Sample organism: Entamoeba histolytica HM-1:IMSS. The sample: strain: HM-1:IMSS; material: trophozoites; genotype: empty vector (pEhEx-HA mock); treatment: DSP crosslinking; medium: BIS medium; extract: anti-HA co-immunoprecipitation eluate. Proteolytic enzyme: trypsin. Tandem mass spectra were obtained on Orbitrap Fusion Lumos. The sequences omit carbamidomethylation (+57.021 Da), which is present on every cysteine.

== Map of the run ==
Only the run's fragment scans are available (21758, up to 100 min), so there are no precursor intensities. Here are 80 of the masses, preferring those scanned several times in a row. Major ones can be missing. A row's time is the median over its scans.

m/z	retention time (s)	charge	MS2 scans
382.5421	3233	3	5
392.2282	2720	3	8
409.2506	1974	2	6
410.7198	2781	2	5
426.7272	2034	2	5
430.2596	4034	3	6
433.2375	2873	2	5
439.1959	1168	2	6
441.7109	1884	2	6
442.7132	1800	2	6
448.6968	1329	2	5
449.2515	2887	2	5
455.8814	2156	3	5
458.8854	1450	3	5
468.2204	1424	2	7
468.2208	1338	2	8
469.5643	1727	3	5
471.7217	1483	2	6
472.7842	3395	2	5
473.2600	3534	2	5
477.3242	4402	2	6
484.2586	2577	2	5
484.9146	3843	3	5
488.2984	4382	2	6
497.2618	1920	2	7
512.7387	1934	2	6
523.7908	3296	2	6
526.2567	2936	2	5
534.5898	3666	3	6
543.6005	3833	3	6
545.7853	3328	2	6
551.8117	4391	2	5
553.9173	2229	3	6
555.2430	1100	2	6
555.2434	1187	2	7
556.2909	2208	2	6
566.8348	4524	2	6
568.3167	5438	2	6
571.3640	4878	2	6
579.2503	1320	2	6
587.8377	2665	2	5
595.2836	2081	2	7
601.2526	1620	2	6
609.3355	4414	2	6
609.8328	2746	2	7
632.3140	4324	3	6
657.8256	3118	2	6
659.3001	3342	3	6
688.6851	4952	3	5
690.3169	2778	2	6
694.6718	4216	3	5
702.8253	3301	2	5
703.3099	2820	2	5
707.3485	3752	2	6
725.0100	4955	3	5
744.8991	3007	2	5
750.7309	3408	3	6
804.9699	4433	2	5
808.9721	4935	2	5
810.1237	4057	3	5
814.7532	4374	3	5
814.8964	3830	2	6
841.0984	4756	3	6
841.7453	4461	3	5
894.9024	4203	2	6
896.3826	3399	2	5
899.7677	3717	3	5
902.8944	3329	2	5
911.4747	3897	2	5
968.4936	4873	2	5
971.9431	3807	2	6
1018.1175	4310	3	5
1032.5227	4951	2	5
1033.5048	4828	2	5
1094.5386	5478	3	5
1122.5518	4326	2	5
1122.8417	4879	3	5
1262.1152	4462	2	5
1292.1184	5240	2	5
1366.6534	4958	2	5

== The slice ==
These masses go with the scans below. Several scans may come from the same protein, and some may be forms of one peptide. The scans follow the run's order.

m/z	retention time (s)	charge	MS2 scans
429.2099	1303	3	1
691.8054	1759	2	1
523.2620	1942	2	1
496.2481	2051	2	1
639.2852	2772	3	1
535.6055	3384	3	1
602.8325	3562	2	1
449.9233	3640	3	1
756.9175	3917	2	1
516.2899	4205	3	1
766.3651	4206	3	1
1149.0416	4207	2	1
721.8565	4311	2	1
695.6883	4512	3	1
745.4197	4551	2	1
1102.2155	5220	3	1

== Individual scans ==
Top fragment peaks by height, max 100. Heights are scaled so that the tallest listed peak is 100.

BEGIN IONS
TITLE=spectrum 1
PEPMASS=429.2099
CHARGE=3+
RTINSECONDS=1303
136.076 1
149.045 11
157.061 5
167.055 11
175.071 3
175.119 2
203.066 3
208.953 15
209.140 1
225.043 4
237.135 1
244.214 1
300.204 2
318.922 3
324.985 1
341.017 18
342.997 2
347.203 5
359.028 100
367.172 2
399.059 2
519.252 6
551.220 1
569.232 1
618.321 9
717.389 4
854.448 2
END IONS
Peptide: SDTQHVVGDTAR
Estimated confidence: near certain, 99%
From: CCT-beta (EHI_103270, C4LVH2)
Annotation: 175.119 y1, 347.203 y3, 519.252 y5, 618.321 y6, 717.389 y7, 854.448 y8, 203.066 b2, 569.232 b5, 551.220 b5-H2O, 175.071 a2

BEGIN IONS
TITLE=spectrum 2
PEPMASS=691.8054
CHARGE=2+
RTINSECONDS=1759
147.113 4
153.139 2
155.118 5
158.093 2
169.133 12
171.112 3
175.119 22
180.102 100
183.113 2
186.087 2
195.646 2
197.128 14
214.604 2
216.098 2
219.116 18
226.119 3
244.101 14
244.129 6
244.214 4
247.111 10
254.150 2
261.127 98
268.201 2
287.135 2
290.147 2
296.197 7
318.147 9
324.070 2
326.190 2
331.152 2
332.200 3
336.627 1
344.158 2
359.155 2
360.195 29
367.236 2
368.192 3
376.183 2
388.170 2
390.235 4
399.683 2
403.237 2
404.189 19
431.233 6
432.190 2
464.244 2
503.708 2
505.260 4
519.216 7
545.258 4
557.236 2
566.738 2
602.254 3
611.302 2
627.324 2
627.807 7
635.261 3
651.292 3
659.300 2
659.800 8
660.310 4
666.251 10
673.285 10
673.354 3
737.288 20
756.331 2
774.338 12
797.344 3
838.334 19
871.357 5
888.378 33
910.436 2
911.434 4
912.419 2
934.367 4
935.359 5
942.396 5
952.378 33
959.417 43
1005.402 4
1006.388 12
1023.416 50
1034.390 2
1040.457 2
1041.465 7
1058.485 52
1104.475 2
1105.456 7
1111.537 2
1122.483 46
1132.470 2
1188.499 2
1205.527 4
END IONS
Peptide: IM(ox)VANTAM(ox)DNDR
Estimated confidence: near certain, 99%
From: CCT-beta (EHI_103270, C4LVH2)
Annotation: 175.119 y1, 290.147 y2, 404.189 y3, 519.216 y4, 666.251 y5, 737.288 y6, 838.334 y7, 952.378 y8, 1023.416 y9, 1122.483 y10, 635.261 y11²⁺, 261.127 b2, 360.195 b3, 431.233 b4, 158.093 y1-NH3, 602.254 y5-CH4SO, 774.338 y7-CH4SO, 888.378 y8-CH4SO, 934.367 y8-H2O, 935.359 y8-NH3, 959.417 y9-CH4SO, 1005.402 y9-H2O, 1006.388 y9-NH3, 1058.485 y10-CH4SO, 1104.475 y10-H2O, 1105.456 y10-NH3, 1205.527 y11-CH4SO, 197.128 b2-CH4SO, 296.197 b3-CH4SO, 367.236 b4-CH4SO, 332.200 a3, 403.237 a4, 171.112 internal VA, 186.087 internal AN, 216.098 internal NT, 219.116 internal M(ox)V-CO, 247.111 internal M(ox)V, 287.135 internal ANT, 318.147 internal M(ox)VA, 432.190 internal M(ox)VAN

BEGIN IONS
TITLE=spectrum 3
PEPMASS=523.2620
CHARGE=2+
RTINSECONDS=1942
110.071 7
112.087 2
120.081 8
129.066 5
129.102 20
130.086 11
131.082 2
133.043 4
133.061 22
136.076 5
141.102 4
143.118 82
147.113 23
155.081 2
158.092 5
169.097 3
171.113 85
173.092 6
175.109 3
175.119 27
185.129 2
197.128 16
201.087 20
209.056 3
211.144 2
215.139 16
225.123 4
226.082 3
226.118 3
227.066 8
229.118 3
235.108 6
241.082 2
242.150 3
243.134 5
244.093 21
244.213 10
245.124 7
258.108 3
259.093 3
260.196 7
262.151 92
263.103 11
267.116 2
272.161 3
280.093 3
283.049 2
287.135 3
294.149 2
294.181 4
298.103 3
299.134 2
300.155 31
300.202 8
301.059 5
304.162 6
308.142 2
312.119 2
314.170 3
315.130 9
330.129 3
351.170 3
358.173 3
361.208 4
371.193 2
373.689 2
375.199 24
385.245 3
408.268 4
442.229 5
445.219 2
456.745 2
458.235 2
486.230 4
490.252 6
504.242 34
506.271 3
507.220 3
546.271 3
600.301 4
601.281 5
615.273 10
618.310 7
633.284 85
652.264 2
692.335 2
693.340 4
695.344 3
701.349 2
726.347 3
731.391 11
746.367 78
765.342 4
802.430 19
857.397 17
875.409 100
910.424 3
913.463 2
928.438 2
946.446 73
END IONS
Peptide: VAEIEEAER
Estimated confidence: near certain, 99%
From: CCT-beta (EHI_103270, C4LVH2)
Annotation: 175.119 y1, 304.162 y2, 375.199 y3, 504.242 y4, 633.284 y5, 746.367 y6, 373.689 y6²⁺, 875.409 y7, 946.446 y8, 171.113 b2, 300.155 b3, 158.092 y1-NH3, 287.135 y2-NH3, 358.173 y3-NH3, 486.230 y4-H2O, 615.273 y5-H2O, 308.142 y5-H2O²⁺, 857.397 y7-H2O, 928.438 y8-H2O, 143.118 a2, 272.161 a3, 173.092 internal AE-CO, 201.087 internal AE, 215.139 internal EI-CO, 225.123 internal EI-H2O, 241.082 internal EE-H2O, 243.134 internal EI, 259.093 internal EE, 312.119 internal EEA-H2O, 314.170 internal AEI, 330.129 internal EEA, 112.087 imm. R-NH3

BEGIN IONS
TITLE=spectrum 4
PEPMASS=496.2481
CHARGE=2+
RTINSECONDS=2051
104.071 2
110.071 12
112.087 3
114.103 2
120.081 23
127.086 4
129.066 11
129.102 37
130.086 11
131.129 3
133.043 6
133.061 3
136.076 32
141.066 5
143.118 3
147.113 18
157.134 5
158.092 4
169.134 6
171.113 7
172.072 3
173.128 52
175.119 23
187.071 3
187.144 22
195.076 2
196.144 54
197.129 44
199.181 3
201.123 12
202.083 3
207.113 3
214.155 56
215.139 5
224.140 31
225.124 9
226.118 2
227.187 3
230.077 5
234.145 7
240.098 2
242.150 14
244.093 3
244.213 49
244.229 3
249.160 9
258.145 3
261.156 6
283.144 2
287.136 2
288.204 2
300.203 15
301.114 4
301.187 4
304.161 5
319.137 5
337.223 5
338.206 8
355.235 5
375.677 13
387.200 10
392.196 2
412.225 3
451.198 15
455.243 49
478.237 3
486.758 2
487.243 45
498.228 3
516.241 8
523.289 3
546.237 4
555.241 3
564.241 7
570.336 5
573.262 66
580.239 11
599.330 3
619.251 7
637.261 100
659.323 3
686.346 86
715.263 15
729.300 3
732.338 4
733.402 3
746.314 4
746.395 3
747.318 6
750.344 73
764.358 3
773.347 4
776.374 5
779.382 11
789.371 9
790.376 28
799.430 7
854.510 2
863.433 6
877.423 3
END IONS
Peptide: QLLGEM(ox)ER
Estimated confidence: near certain, 99%
From: CCT-beta (EHI_103270, C4LVH2)
Annotation: 175.119 y1, 304.161 y2, 451.198 y3, 580.239 y4, 637.261 y5, 319.137 y5²⁺, 750.344 y6, 375.677 y6²⁺, 863.433 y7, 242.150 b2, 355.235 b3, 158.092 y1-NH3, 287.136 y2-NH3, 387.200 y3-CH4SO, 516.241 y4-CH4SO, 573.262 y5-CH4SO, 619.251 y5-H2O, 686.346 y6-CH4SO, 732.338 y6-H2O, 799.430 y7-CH4SO, 224.140 b2-H2O, 225.124 b2-NH3, 337.223 b3-H2O, 338.206 b3-NH3, 523.289 b5-H2O, 214.155 a2, 487.243 precursor-H2O²⁺, 112.087 imm. R-NH3

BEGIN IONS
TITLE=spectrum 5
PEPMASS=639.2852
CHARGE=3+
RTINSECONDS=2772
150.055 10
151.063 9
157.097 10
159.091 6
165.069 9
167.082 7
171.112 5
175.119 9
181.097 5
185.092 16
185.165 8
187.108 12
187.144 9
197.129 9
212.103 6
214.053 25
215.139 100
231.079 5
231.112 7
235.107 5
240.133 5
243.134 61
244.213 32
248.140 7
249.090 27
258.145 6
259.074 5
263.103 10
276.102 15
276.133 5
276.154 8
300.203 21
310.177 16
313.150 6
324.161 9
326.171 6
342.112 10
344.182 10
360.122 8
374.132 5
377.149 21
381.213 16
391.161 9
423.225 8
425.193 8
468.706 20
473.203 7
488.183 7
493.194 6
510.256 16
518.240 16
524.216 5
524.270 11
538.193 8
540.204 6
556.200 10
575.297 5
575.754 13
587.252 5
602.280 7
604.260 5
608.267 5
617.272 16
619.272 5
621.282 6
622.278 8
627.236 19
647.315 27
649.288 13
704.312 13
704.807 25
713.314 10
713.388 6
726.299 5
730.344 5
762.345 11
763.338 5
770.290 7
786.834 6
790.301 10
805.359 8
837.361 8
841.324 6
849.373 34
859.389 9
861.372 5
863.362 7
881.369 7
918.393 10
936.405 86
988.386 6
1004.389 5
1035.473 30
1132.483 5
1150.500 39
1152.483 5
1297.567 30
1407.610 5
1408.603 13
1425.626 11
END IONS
Peptide: LETM(ox)QFDVSSDHEAYK
Estimated confidence: near certain, 99%
From: CCT-beta (EHI_103270, C4LVH2)
Annotation: 310.177 y2, 381.213 y3, 510.256 y4, 647.315 y5, 324.161 y5²⁺, 762.345 y6, 849.373 y7, 425.193 y7²⁺, 936.405 y8, 468.706 y8²⁺, 1035.473 y9, 518.240 y9²⁺, 1150.500 y10, 575.754 y10²⁺, 1297.567 y11, 649.288 y11²⁺, 1425.626 y12, 713.314 y12²⁺, 786.834 y13²⁺, 837.361 y14²⁺, 243.134 b2, 344.182 b3, 619.272 b5, 881.369 b7, 918.393 y8-H2O, 1132.483 y10-H2O, 1407.610 y12-H2O, 1408.603 y12-NH3, 704.312 y12-H2O²⁺, 704.807 y12-NH3²⁺, 805.359 y14-CH4SO²⁺, 326.171 b3-H2O, 473.203 b4-H2O, 863.362 b7-H2O, 215.139 a2, 187.108 internal VS, 231.079 internal TM(ox)-H2O, 235.107 internal AY, 248.140 internal QF-CO, 249.090 internal TM(ox), 263.103 internal FD, 276.102 internal M(ox)Q, 276.133 internal QF, 377.149 internal TM(ox)Q, 391.161 internal QFD, 524.216 internal TM(ox)QF, 538.193 internal M(ox)QFD

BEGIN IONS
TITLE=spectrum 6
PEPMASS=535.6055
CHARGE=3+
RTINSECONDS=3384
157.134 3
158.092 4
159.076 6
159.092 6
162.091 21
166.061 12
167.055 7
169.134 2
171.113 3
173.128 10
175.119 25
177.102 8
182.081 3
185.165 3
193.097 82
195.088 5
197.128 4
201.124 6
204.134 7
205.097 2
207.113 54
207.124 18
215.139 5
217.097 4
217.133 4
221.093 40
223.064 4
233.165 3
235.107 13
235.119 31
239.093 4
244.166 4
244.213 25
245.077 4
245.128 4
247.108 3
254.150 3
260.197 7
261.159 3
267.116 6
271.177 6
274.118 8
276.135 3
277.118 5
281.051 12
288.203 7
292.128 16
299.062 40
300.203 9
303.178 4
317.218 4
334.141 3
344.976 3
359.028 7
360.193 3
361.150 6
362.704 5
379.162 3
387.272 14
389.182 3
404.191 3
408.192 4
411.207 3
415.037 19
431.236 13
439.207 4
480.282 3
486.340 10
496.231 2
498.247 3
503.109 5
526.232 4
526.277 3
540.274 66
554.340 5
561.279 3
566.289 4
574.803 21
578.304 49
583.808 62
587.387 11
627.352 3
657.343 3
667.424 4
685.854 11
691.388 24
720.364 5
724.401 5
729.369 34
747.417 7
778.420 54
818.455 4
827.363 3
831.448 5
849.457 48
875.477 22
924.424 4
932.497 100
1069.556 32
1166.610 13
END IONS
Peptide: FSGFPHGGACTVVLR
Estimated confidence: near certain, 99%
From: CCT-beta (EHI_103270, C4LVH2)
Annotation: 175.119 y1, 288.203 y2, 387.272 y3, 486.340 y4, 587.387 y5, 747.417 y6, 818.455 y7, 875.477 y8, 932.497 y9, 1069.556 y10, 1166.610 y11, 583.808 y11²⁺, 657.343 y12²⁺, 685.854 y13²⁺, 729.369 y14²⁺, 235.107 b2, 292.128 b3, 158.092 y1-NH3, 271.177 y2-NH3, 526.277 y10-H2O²⁺, 574.803 y11-H2O²⁺, 720.364 y14-H2O²⁺, 217.097 b2-H2O, 274.118 b3-H2O, 207.113 a2, 389.182 internal SGFP, 439.207 internal GFPH
Apparently also in the isolation window: GYASLFQQR (2+), giving 221.093 b2, 303.178 y2, 379.162 b4, 431.236 y3, 578.304 y4, 691.388 y5, 778.420 y6, 849.457 y7

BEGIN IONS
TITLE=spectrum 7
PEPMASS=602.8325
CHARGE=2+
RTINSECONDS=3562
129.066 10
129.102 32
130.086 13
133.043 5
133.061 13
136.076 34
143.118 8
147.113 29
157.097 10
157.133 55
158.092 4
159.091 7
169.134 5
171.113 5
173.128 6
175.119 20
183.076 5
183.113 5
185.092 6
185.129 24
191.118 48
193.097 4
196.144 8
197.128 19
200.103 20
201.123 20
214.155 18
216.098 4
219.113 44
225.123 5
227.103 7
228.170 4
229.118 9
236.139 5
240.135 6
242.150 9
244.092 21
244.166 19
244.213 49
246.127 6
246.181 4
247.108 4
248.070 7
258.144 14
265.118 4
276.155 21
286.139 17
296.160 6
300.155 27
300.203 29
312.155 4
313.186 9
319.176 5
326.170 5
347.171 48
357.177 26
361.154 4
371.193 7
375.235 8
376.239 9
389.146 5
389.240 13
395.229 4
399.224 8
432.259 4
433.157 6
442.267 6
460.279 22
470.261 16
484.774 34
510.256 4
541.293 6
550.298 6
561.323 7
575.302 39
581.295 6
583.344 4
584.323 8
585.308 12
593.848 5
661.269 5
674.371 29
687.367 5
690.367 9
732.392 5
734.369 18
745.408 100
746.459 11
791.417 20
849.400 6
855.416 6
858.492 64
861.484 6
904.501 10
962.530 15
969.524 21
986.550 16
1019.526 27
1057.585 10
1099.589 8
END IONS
Peptide: FAQIAVDAIEK
Estimated confidence: near certain, 99%
From: CCT-beta (EHI_103270, C4LVH2)
Annotation: 147.113 y1, 276.155 y2, 389.240 y3, 460.279 y4, 575.302 y5, 674.371 y6, 745.408 y7, 858.492 y8, 986.550 y9, 1057.585 y10, 219.113 b2, 347.171 b3, 129.102 y1-H2O, 130.086 y1-NH3, 258.144 y2-H2O, 442.267 y4-H2O, 969.524 y9-NH3, 484.774 y9-H2O²⁺, 191.118 a2, 319.176 a3, 286.139 internal AVD, 313.186 internal AQI, 357.177 internal AVDA, 399.224 internal IAVD
Apparently also in the isolation window: ALDLTESDIVK (2+), giving 185.129 b2, 246.181 y2, 300.155 b3, 561.323 y5, 690.367 y6, 791.417 y7, 904.501 y8, 1019.526 y9

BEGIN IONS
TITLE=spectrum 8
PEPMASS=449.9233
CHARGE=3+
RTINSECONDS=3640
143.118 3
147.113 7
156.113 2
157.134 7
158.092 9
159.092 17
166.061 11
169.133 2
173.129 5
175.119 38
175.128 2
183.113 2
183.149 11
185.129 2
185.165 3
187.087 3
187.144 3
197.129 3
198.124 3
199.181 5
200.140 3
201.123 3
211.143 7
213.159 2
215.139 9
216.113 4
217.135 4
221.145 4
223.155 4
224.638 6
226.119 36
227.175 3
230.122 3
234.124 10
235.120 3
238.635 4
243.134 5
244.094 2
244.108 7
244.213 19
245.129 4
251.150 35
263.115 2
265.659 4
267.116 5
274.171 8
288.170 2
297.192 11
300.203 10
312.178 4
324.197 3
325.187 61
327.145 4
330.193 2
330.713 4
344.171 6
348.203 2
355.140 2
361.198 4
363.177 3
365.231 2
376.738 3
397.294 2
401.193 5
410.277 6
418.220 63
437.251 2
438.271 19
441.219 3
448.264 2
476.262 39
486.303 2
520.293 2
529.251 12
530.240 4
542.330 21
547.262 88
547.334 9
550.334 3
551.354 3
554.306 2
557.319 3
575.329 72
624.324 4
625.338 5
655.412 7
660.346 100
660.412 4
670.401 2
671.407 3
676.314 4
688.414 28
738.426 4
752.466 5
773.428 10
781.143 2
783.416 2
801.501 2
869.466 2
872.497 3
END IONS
Peptide: IHPQVIIEGWR
Estimated confidence: near certain, 99%
From: CCT-beta (EHI_103270, C4LVH2)
Annotation: 175.119 y1, 361.198 y2, 418.220 y3, 547.262 y4, 660.346 y5, 773.428 y6, 872.497 y7, 251.150 b2, 348.203 b3, 476.262 b4, 238.635 b4²⁺, 575.329 b5, 288.170 b5²⁺, 688.414 b6, 801.501 b7, 158.092 y1-NH3, 344.171 y2-NH3, 401.193 y3-NH3, 529.251 y4-H2O, 530.240 y4-NH3, 330.193 b3-H2O, 230.122 b4-NH3²⁺, 557.319 b5-H2O, 670.401 b6-H2O, 223.155 a2, 448.264 a4, 547.334 a5, 185.165 internal VI-CO, 198.124 internal PQ-CO, 199.181 internal II-CO, 213.159 internal VI, 215.139 internal IE-CO, 216.113 internal GW-CO, 226.119 internal PQ, 227.175 internal II, 235.120 internal HP, 243.134 internal IE, 244.108 internal GW, 325.187 internal PQV, 363.177 internal HPQ, 438.271 internal PQVI, 551.354 internal PQVII, 159.092 imm. W

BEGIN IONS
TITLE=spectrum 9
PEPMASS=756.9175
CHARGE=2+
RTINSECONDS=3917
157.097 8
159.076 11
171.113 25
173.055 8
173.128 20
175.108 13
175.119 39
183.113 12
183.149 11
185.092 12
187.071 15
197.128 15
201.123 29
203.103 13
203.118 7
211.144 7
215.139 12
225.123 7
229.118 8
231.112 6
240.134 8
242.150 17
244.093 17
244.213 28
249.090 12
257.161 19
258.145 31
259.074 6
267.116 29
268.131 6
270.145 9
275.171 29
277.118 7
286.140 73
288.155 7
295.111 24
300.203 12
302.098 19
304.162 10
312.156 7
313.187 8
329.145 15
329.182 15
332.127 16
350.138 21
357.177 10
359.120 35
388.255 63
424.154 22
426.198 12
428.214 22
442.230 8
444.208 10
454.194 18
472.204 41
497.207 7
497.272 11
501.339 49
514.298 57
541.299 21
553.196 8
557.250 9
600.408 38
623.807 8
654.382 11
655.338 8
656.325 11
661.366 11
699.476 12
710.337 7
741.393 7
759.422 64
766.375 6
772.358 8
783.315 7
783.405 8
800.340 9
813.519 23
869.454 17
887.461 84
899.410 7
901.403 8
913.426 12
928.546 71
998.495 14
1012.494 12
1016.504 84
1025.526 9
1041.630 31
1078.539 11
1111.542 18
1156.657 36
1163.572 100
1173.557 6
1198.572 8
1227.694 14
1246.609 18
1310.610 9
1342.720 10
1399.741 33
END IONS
Peptide: IGDADIDNVVILQK
Estimated confidence: near certain, 99%
From: CCT-beta (EHI_103270, C4LVH2)
Annotation: 275.171 y2, 388.255 y3, 501.339 y4, 600.408 y5, 699.476 y6, 813.519 y7, 928.546 y8, 1041.630 y9, 1156.657 y10, 1227.694 y11, 1342.720 y12, 1399.741 y13, 171.113 b2, 286.140 b3, 357.177 b4, 472.204 b5, 913.426 b9, 1012.494 b10, 257.161 y2-H2O, 268.131 b3-H2O, 454.194 b5-H2O, 258.145 a3, 329.182 a4, 444.208 a5, 244.093 internal GDA, 302.098 internal DAD, 313.187 internal NVV, 329.145 internal DNV, 359.120 internal GDAD, 428.214 internal DNVV, 442.230 internal IDNV
Apparently also in the isolation window: TTM(ox)FEEPFPIER (2+), giving 175.119 y1, 203.103 b2, 304.162 y2, 350.138 b3, 497.207 b4, 514.298 y4, 661.366 y5, 887.461 y7, 1016.504 y8, 1163.572 y9, 1310.610 y10

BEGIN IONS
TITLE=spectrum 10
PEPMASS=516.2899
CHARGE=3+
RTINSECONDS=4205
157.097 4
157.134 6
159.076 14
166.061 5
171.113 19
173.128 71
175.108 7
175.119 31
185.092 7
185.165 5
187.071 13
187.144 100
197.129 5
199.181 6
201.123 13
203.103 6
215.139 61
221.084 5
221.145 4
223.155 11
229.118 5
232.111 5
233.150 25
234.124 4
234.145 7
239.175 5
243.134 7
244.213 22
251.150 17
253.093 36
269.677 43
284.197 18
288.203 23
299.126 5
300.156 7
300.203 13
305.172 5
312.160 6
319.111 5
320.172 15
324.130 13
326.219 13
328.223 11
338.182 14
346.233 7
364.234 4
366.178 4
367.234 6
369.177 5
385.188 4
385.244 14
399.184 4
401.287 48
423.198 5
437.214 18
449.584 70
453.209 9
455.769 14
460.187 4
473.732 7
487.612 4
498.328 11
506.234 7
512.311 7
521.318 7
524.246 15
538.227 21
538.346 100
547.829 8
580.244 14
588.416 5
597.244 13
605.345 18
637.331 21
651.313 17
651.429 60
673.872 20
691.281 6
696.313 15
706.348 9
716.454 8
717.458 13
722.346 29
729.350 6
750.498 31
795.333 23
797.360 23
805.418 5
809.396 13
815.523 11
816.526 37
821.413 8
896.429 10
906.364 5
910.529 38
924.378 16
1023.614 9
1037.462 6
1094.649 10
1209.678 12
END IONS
Peptide: SLHDALCVLHIIR
Estimated confidence: near certain, 99%
From: CCT-beta (EHI_103270, C4LVH2)
Annotation: 175.119 y1, 288.203 y2, 401.287 y3, 538.346 y4, 269.677 y4²⁺, 651.429 y5, 326.219 y5²⁺, 750.498 y6, 910.529 y7, 455.769 y7²⁺, 1023.614 y8, 512.311 y8²⁺, 1094.649 y9, 547.829 y9²⁺, 1209.678 y10, 605.345 y10²⁺, 673.872 y11²⁺, 449.584 y11³⁺, 201.123 b2, 338.182 b3, 453.209 b4, 524.246 b5, 637.331 b6, 797.360 b7, 399.184 b7²⁺, 896.429 b8, 521.318 y4-NH3, 320.172 b3-H2O, 506.234 b5-H2O, 173.128 a2, 159.076 internal DA-CO, 187.071 internal DA, 223.155 internal LH-CO, 251.150 internal LH, 253.093 internal HD, 300.156 internal DAL, 324.130 internal HDA, 364.234 internal LHI, 366.178 internal LHD, 437.214 internal LHDA, 460.187 internal DALC

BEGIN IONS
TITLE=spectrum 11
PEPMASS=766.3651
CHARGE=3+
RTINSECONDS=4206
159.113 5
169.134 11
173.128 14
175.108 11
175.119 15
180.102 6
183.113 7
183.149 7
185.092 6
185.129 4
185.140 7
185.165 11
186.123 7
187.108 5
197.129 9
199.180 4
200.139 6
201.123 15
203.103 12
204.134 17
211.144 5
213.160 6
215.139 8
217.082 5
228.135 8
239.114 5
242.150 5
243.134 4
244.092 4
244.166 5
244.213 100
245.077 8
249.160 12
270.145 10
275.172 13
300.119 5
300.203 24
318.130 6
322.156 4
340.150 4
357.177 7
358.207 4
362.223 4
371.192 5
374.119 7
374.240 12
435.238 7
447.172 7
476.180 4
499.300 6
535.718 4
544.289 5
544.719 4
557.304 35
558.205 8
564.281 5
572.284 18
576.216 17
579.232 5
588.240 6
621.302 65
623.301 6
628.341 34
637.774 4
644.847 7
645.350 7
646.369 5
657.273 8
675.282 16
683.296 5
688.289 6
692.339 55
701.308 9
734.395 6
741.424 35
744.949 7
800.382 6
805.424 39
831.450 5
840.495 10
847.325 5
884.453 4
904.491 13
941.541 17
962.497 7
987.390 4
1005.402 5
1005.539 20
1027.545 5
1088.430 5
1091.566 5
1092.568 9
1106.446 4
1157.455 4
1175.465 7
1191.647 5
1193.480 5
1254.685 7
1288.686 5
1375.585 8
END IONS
Peptide: TTDEEVGDGTTSVTVLAGELM(ox)R
Estimated confidence: near certain, 99%
From: CCT-beta (EHI_103270, C4LVH2)
Annotation: 175.119 y1, 322.156 y2, 435.238 y3, 564.281 y4, 621.302 y5, 692.339 y6, 805.424 y7, 904.491 y8, 1005.539 y9, 1191.647 y11, 203.103 b2, 318.130 b3, 447.172 b4, 576.216 b5, 675.282 b6, 847.325 b8, 1005.402 b10, 1106.446 b11, 1193.480 b12, 557.304 y5-CH4SO, 628.341 y6-CH4SO, 741.424 y7-CH4SO, 840.495 y8-CH4SO, 941.541 y9-CH4SO, 544.289 y10-NH3²⁺, 185.092 b2-H2O, 300.119 b3-H2O, 558.205 b5-H2O, 657.273 b6-H2O, 987.390 b10-H2O, 1088.430 b11-H2O, 1175.465 b12-H2O, 1375.585 b14-H2O, 175.108 a2, 242.150 internal LAG, 371.192 internal LAGE, 374.119 internal DEE

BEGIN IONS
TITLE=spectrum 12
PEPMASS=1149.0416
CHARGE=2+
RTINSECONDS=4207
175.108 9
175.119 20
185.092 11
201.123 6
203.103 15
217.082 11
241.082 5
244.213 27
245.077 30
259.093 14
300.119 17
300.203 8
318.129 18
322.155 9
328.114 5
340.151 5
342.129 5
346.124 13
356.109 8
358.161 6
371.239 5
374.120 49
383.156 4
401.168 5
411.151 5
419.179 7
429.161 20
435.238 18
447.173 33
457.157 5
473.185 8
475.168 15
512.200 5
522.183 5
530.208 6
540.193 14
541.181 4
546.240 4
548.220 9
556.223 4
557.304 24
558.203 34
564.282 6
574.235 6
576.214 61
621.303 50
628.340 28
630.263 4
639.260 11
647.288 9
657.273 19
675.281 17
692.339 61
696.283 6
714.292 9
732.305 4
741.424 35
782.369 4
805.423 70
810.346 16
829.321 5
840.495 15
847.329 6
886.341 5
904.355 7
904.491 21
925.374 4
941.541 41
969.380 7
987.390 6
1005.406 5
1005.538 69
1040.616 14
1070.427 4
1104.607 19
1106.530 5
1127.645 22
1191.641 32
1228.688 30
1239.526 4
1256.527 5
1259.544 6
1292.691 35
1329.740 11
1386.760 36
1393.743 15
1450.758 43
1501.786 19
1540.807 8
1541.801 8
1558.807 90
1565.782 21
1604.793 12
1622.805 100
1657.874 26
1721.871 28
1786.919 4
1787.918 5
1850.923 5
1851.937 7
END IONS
Same neutral mass as scan 11, in a different charge state and at about the same time. Shared peaks include scan 11's y3, y4, y5, y6, y7, y8, y9 and y11.
Peptide: TTDEEVGDGTTSVTVLAGELM(ox)R
Estimated confidence: near certain, 99%
From: CCT-beta (EHI_103270, C4LVH2)
Annotation: 175.119 y1, 322.155 y2, 435.238 y3, 564.282 y4, 621.303 y5, 692.339 y6, 805.423 y7, 904.491 y8, 1005.538 y9, 1104.607 y10, 1191.641 y11, 1292.691 y12, 1393.743 y13, 1450.758 y14, 1565.782 y15, 1622.805 y16, 1721.871 y17, 1850.923 y18, 203.103 b2, 318.129 b3, 447.173 b4, 576.214 b5, 675.281 b6, 732.305 b7, 847.329 b8, 904.355 b9, 1005.406 b10, 371.239 y3-CH4SO, 557.304 y5-CH4SO, 628.340 y6-CH4SO, 741.424 y7-CH4SO, 840.495 y8-CH4SO, 941.541 y9-CH4SO, 1040.616 y10-CH4SO, 1127.645 y11-CH4SO, 1228.688 y12-CH4SO, 1329.740 y13-CH4SO, 1386.760 y14-CH4SO, 1501.786 y15-CH4SO, 1558.807 y16-CH4SO, 1604.793 y16-H2O, 1657.874 y17-CH4SO, 1786.919 y18-CH4SO, 185.092 b2-H2O, 300.119 b3-H2O, 429.161 b4-H2O, 558.203 b5-H2O, 657.273 b6-H2O, 714.292 b7-H2O, 829.321 b8-H2O, 886.341 b9-H2O, 987.390 b10-H2O, 175.108 a2, 419.179 a4, 548.220 a5, 647.288 a6, 201.123 internal VT, 217.082 internal TD, 241.082 internal EE-H2O, 245.077 internal DE, 259.093 internal EE, 328.114 internal TDE-H2O, 340.151 internal EEV-H2O, 346.124 internal TDE, 356.109 internal DEE-H2O, 358.161 internal EEV, 374.120 internal DEE, 401.168 internal EVGD, 473.185 internal DEEV, 475.168 internal TDEE, 1787.918 y18-CH4SO iso1, 1851.937 y18 iso1

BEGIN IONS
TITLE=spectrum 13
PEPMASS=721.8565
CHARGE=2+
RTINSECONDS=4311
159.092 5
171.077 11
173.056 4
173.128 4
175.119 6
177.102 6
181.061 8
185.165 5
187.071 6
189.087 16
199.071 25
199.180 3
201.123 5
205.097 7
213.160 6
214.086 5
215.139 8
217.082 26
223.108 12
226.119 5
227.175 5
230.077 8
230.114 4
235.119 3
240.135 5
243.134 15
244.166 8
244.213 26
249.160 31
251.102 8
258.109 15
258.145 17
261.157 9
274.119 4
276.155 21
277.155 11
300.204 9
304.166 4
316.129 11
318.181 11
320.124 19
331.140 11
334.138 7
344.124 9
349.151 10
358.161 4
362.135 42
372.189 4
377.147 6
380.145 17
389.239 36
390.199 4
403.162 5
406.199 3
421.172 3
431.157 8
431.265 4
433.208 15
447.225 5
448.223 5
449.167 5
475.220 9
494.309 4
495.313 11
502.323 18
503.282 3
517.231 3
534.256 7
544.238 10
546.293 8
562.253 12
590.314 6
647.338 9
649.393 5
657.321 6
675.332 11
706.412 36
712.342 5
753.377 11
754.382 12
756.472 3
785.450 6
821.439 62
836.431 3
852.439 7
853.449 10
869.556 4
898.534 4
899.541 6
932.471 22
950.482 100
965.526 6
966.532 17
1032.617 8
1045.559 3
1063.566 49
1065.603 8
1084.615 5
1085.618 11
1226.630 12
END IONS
Peptide: ESYLEDGFLLEK
Estimated confidence: near certain, 99%
From: CCT-beta (EHI_103270, C4LVH2)
Annotation: 276.155 y2, 389.239 y3, 502.323 y4, 649.393 y5, 706.412 y6, 821.439 y7, 950.482 y8, 1063.566 y9, 1226.630 y10, 217.082 b2, 380.145 b3, 258.145 y2-H2O, 932.471 y8-H2O, 1045.559 y9-H2O, 199.071 b2-H2O, 362.135 b3-H2O, 475.220 b4-H2O, 189.087 a2, 177.102 internal GF-CO, 199.180 internal LL-CO, 205.097 internal GF, 215.139 internal LE-CO, 223.108 internal SY-CO, 227.175 internal LL, 243.134 internal LE, 249.160 internal YL-CO, 251.102 internal SY, 277.155 internal YL, 318.181 internal GFL, 320.124 internal DGF, 358.161 internal LED, 406.199 internal YLE, 431.265 internal GFLL, 433.208 internal DGFL, 449.167 internal EDGF
Apparently also in the isolation window: GDGFVLVYSIENK (2+), giving 173.056 b2, 230.077 b3, 261.157 y2, 377.147 b4, 390.199 y3, 503.282 y4, 590.314 y5, 753.377 y6, 965.526 y8

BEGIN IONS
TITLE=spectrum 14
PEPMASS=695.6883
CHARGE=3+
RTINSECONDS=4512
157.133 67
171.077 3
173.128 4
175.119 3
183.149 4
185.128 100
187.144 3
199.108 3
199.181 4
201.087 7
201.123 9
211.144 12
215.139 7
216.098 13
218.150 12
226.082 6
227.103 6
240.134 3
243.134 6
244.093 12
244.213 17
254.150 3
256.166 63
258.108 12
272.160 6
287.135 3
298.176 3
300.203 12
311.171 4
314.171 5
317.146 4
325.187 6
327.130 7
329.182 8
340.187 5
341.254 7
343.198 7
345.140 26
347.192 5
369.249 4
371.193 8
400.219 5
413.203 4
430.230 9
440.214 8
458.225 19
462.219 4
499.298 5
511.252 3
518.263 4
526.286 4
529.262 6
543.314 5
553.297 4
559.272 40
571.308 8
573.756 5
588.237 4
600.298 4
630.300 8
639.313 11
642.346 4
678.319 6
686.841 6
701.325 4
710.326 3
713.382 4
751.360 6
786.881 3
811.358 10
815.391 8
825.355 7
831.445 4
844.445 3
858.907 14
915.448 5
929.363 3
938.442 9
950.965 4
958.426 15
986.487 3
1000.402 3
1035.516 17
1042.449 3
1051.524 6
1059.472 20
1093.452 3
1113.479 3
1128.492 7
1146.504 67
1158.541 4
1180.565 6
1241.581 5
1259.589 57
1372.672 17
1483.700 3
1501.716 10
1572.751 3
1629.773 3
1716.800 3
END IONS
Peptide: IAALSGAEILSTFDHPDEAK
Estimated confidence: near certain, 99%
From: CCT-beta (EHI_103270, C4LVH2)
Annotation: 218.150 y2, 347.192 y3, 462.219 y4, 559.272 y5, 811.358 y7, 958.426 y8, 1059.472 y9, 1146.504 y10, 573.756 y10²⁺, 1259.589 y11, 630.300 y11²⁺, 1372.672 y12, 686.841 y12²⁺, 1501.716 y13, 751.360 y13²⁺, 1572.751 y14, 786.881 y14²⁺, 1629.773 y15, 815.391 y15²⁺, 1716.800 y16, 858.907 y16²⁺, 915.448 y17²⁺, 950.965 y18²⁺, 986.487 y19²⁺, 185.128 b2, 256.166 b3, 369.249 b4, 713.382 b8, 201.123 y2-NH3, 329.182 y3-H2O, 678.319 y6-H2O, 1042.449 y9-NH3, 1128.492 y10-H2O, 1241.581 y11-H2O, 1483.700 y13-H2O, 157.133 a2, 341.254 a4, 201.087 internal AE, 215.139 internal EI-CO, 216.098 internal SGA, 243.134 internal EI, 254.150 internal ALS-H2O, 258.108 internal GAE, 272.160 internal ALS, 314.171 internal AEI, 343.198 internal AALS, 345.140 internal SGAE, 371.193 internal GAEI

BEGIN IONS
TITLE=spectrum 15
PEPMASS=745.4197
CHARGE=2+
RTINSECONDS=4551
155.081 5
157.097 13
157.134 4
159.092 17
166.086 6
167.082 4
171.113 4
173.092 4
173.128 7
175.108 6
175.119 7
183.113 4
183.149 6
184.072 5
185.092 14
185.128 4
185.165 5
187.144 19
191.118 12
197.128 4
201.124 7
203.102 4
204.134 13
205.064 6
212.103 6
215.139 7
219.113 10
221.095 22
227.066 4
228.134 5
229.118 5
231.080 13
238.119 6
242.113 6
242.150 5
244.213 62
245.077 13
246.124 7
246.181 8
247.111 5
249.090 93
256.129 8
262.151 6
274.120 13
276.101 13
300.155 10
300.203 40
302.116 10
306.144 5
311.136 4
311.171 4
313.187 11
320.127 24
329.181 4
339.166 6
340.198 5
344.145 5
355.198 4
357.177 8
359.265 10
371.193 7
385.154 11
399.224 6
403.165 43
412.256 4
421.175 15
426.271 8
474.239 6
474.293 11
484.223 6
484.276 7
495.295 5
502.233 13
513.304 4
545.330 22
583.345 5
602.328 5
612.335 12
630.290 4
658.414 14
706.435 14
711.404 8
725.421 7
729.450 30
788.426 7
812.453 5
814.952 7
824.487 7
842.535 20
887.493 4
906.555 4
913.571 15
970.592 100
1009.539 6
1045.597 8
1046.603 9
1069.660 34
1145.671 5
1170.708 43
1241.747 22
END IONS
Peptide: M(ox)TATVGAIAIADLVK
Estimated confidence: near certain, 99%
From: CCT-beta (EHI_103270, C4LVH2)
Annotation: 246.181 y2, 359.265 y3, 474.293 y4, 545.330 y5, 658.414 y6, 729.450 y7, 842.535 y8, 913.571 y9, 970.592 y10, 1069.660 y11, 1170.708 y12, 1241.747 y13, 249.090 b2, 320.127 b3, 421.175 b4, 185.092 b2-CH4SO, 231.080 b2-H2O, 256.129 b3-CH4SO, 302.116 b3-H2O, 357.177 b4-CH4SO, 403.165 b4-H2O, 502.233 b5-H2O, 630.290 b7-H2O, 221.095 a2, 155.081 internal TA-H2O, 157.097 internal VG, 157.134 internal AI-CO, 173.092 internal TA, 173.128 internal TV-CO, 183.113 internal TV-H2O, 185.128 internal AI, 201.124 internal TV, 228.134 internal VGA, 229.118 internal DL, 242.150 internal GAI, 300.155 internal IAD, 313.187 internal GAIA, 329.181 internal ATVG, 371.193 internal AIAD, 399.224 internal ADLV

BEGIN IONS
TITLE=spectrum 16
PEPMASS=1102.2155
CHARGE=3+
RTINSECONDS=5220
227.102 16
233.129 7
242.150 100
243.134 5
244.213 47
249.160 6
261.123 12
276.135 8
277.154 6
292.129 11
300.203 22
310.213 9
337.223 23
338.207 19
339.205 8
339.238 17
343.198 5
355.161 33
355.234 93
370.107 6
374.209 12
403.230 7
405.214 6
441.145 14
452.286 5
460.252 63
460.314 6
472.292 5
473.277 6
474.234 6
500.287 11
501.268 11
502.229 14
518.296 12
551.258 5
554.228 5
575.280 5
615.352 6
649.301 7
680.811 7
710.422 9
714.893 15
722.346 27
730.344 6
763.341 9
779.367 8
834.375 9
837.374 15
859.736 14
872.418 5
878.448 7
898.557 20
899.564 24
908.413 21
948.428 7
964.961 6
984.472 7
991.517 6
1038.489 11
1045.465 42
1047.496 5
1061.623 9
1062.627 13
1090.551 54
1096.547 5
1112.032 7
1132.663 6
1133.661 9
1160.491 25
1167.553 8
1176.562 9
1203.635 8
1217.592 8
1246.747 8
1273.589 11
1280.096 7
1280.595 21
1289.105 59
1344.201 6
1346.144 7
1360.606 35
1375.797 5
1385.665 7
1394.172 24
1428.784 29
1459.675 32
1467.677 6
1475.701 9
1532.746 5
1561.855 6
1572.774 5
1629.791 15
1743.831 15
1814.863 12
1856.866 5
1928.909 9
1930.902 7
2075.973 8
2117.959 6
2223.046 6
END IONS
Peptide: QLIYPIPEQFFNANGIVSIDHADFDGVER
Estimated confidence: near certain, 99%
From: CCT-beta (EHI_103270, C4LVH2)
Annotation: 403.230 y3, 460.252 y4, 575.280 y5, 722.346 y6, 837.374 y7, 908.413 y8, 1045.465 y9, 1160.491 y10, 1273.589 y11, 1360.606 y12, 680.811 y12²⁺, 1459.675 y13, 730.344 y13²⁺, 1572.774 y14, 1629.791 y15, 1743.831 y16, 872.418 y16²⁺, 1814.863 y17, 1928.909 y18, 964.961 y18²⁺, 2075.973 y19, 1038.489 y19²⁺, 2223.046 y20, 1112.032 y20²⁺, 1289.105 y23²⁺, 1394.172 y25²⁺, 1475.701 y26²⁺, 242.150 b2, 355.234 b3, 518.296 b4, 615.352 b5, 1167.553 y21-NH3²⁺, 1280.096 y23-H2O²⁺, 1280.595 y23-NH3²⁺, 1385.665 y25-NH3²⁺, 337.223 b3-H2O, 338.207 b3-NH3, 500.287 b4-H2O, 501.268 b4-NH3, 710.422 b6-H2O, 1096.547 precursor-NH3³⁺, 227.102 internal PE, 233.129 internal YP-CO, 249.160 internal IY-CO, 261.123 internal YP, 276.135 internal QF, 277.154 internal IY, 355.161 internal PEQ, 374.209 internal IYP, 502.229 internal PEQF, 649.301 internal PEQFF, 763.341 internal PEQFFN

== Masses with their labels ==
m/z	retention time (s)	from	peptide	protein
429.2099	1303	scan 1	SDTQHVVGDTAR	CCT-beta (C4LVH2)
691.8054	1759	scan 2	IM(ox)VANTAM(ox)DNDR	CCT-beta (C4LVH2)
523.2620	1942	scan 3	VAEIEEAER	CCT-beta (C4LVH2)
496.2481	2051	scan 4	QLLGEM(ox)ER	CCT-beta (C4LVH2)
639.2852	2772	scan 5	LETM(ox)QFDVSSDHEAYK	CCT-beta (C4LVH2)
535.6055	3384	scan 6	FSGFPHGGACTVVLR	CCT-beta (C4LVH2)
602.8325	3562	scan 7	FAQIAVDAIEK	CCT-beta (C4LVH2)
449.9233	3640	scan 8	IHPQVIIEGWR	CCT-beta (C4LVH2)
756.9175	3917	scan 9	IGDADIDNVVILQK	CCT-beta (C4LVH2)
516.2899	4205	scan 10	SLHDALCVLHIIR	CCT-beta (C4LVH2)
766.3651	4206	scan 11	TTDEEVGDGTTSVTVLAGELM(ox)R	CCT-beta (C4LVH2)
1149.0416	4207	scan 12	TTDEEVGDGTTSVTVLAGELM(ox)R	CCT-beta (C4LVH2)
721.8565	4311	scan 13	ESYLEDGFLLEK	CCT-beta (C4LVH2)
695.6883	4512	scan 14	IAALSGAEILSTFDHPDEAK	CCT-beta (C4LVH2)
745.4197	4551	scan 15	M(ox)TATVGAIAIADLVK	CCT-beta (C4LVH2)
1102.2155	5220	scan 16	QLIYPIPEQFFNANGIVSIDHADFDGVER	CCT-beta (C4LVH2)

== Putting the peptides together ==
- Scans 1, 2, 3, 4, 5, 6, 7, 8, 9, 10, 11, 12, 13, 14, 15 and 16: 15 peptides of CCT-beta (EHI_103270, C4LVH2). These scans cover residues 16-42, 92-113, 123-133, 143-158, 181-205, 212-223, 238-249, 265-273, 295-343, 363-377 and 382-402 of its 533 residues.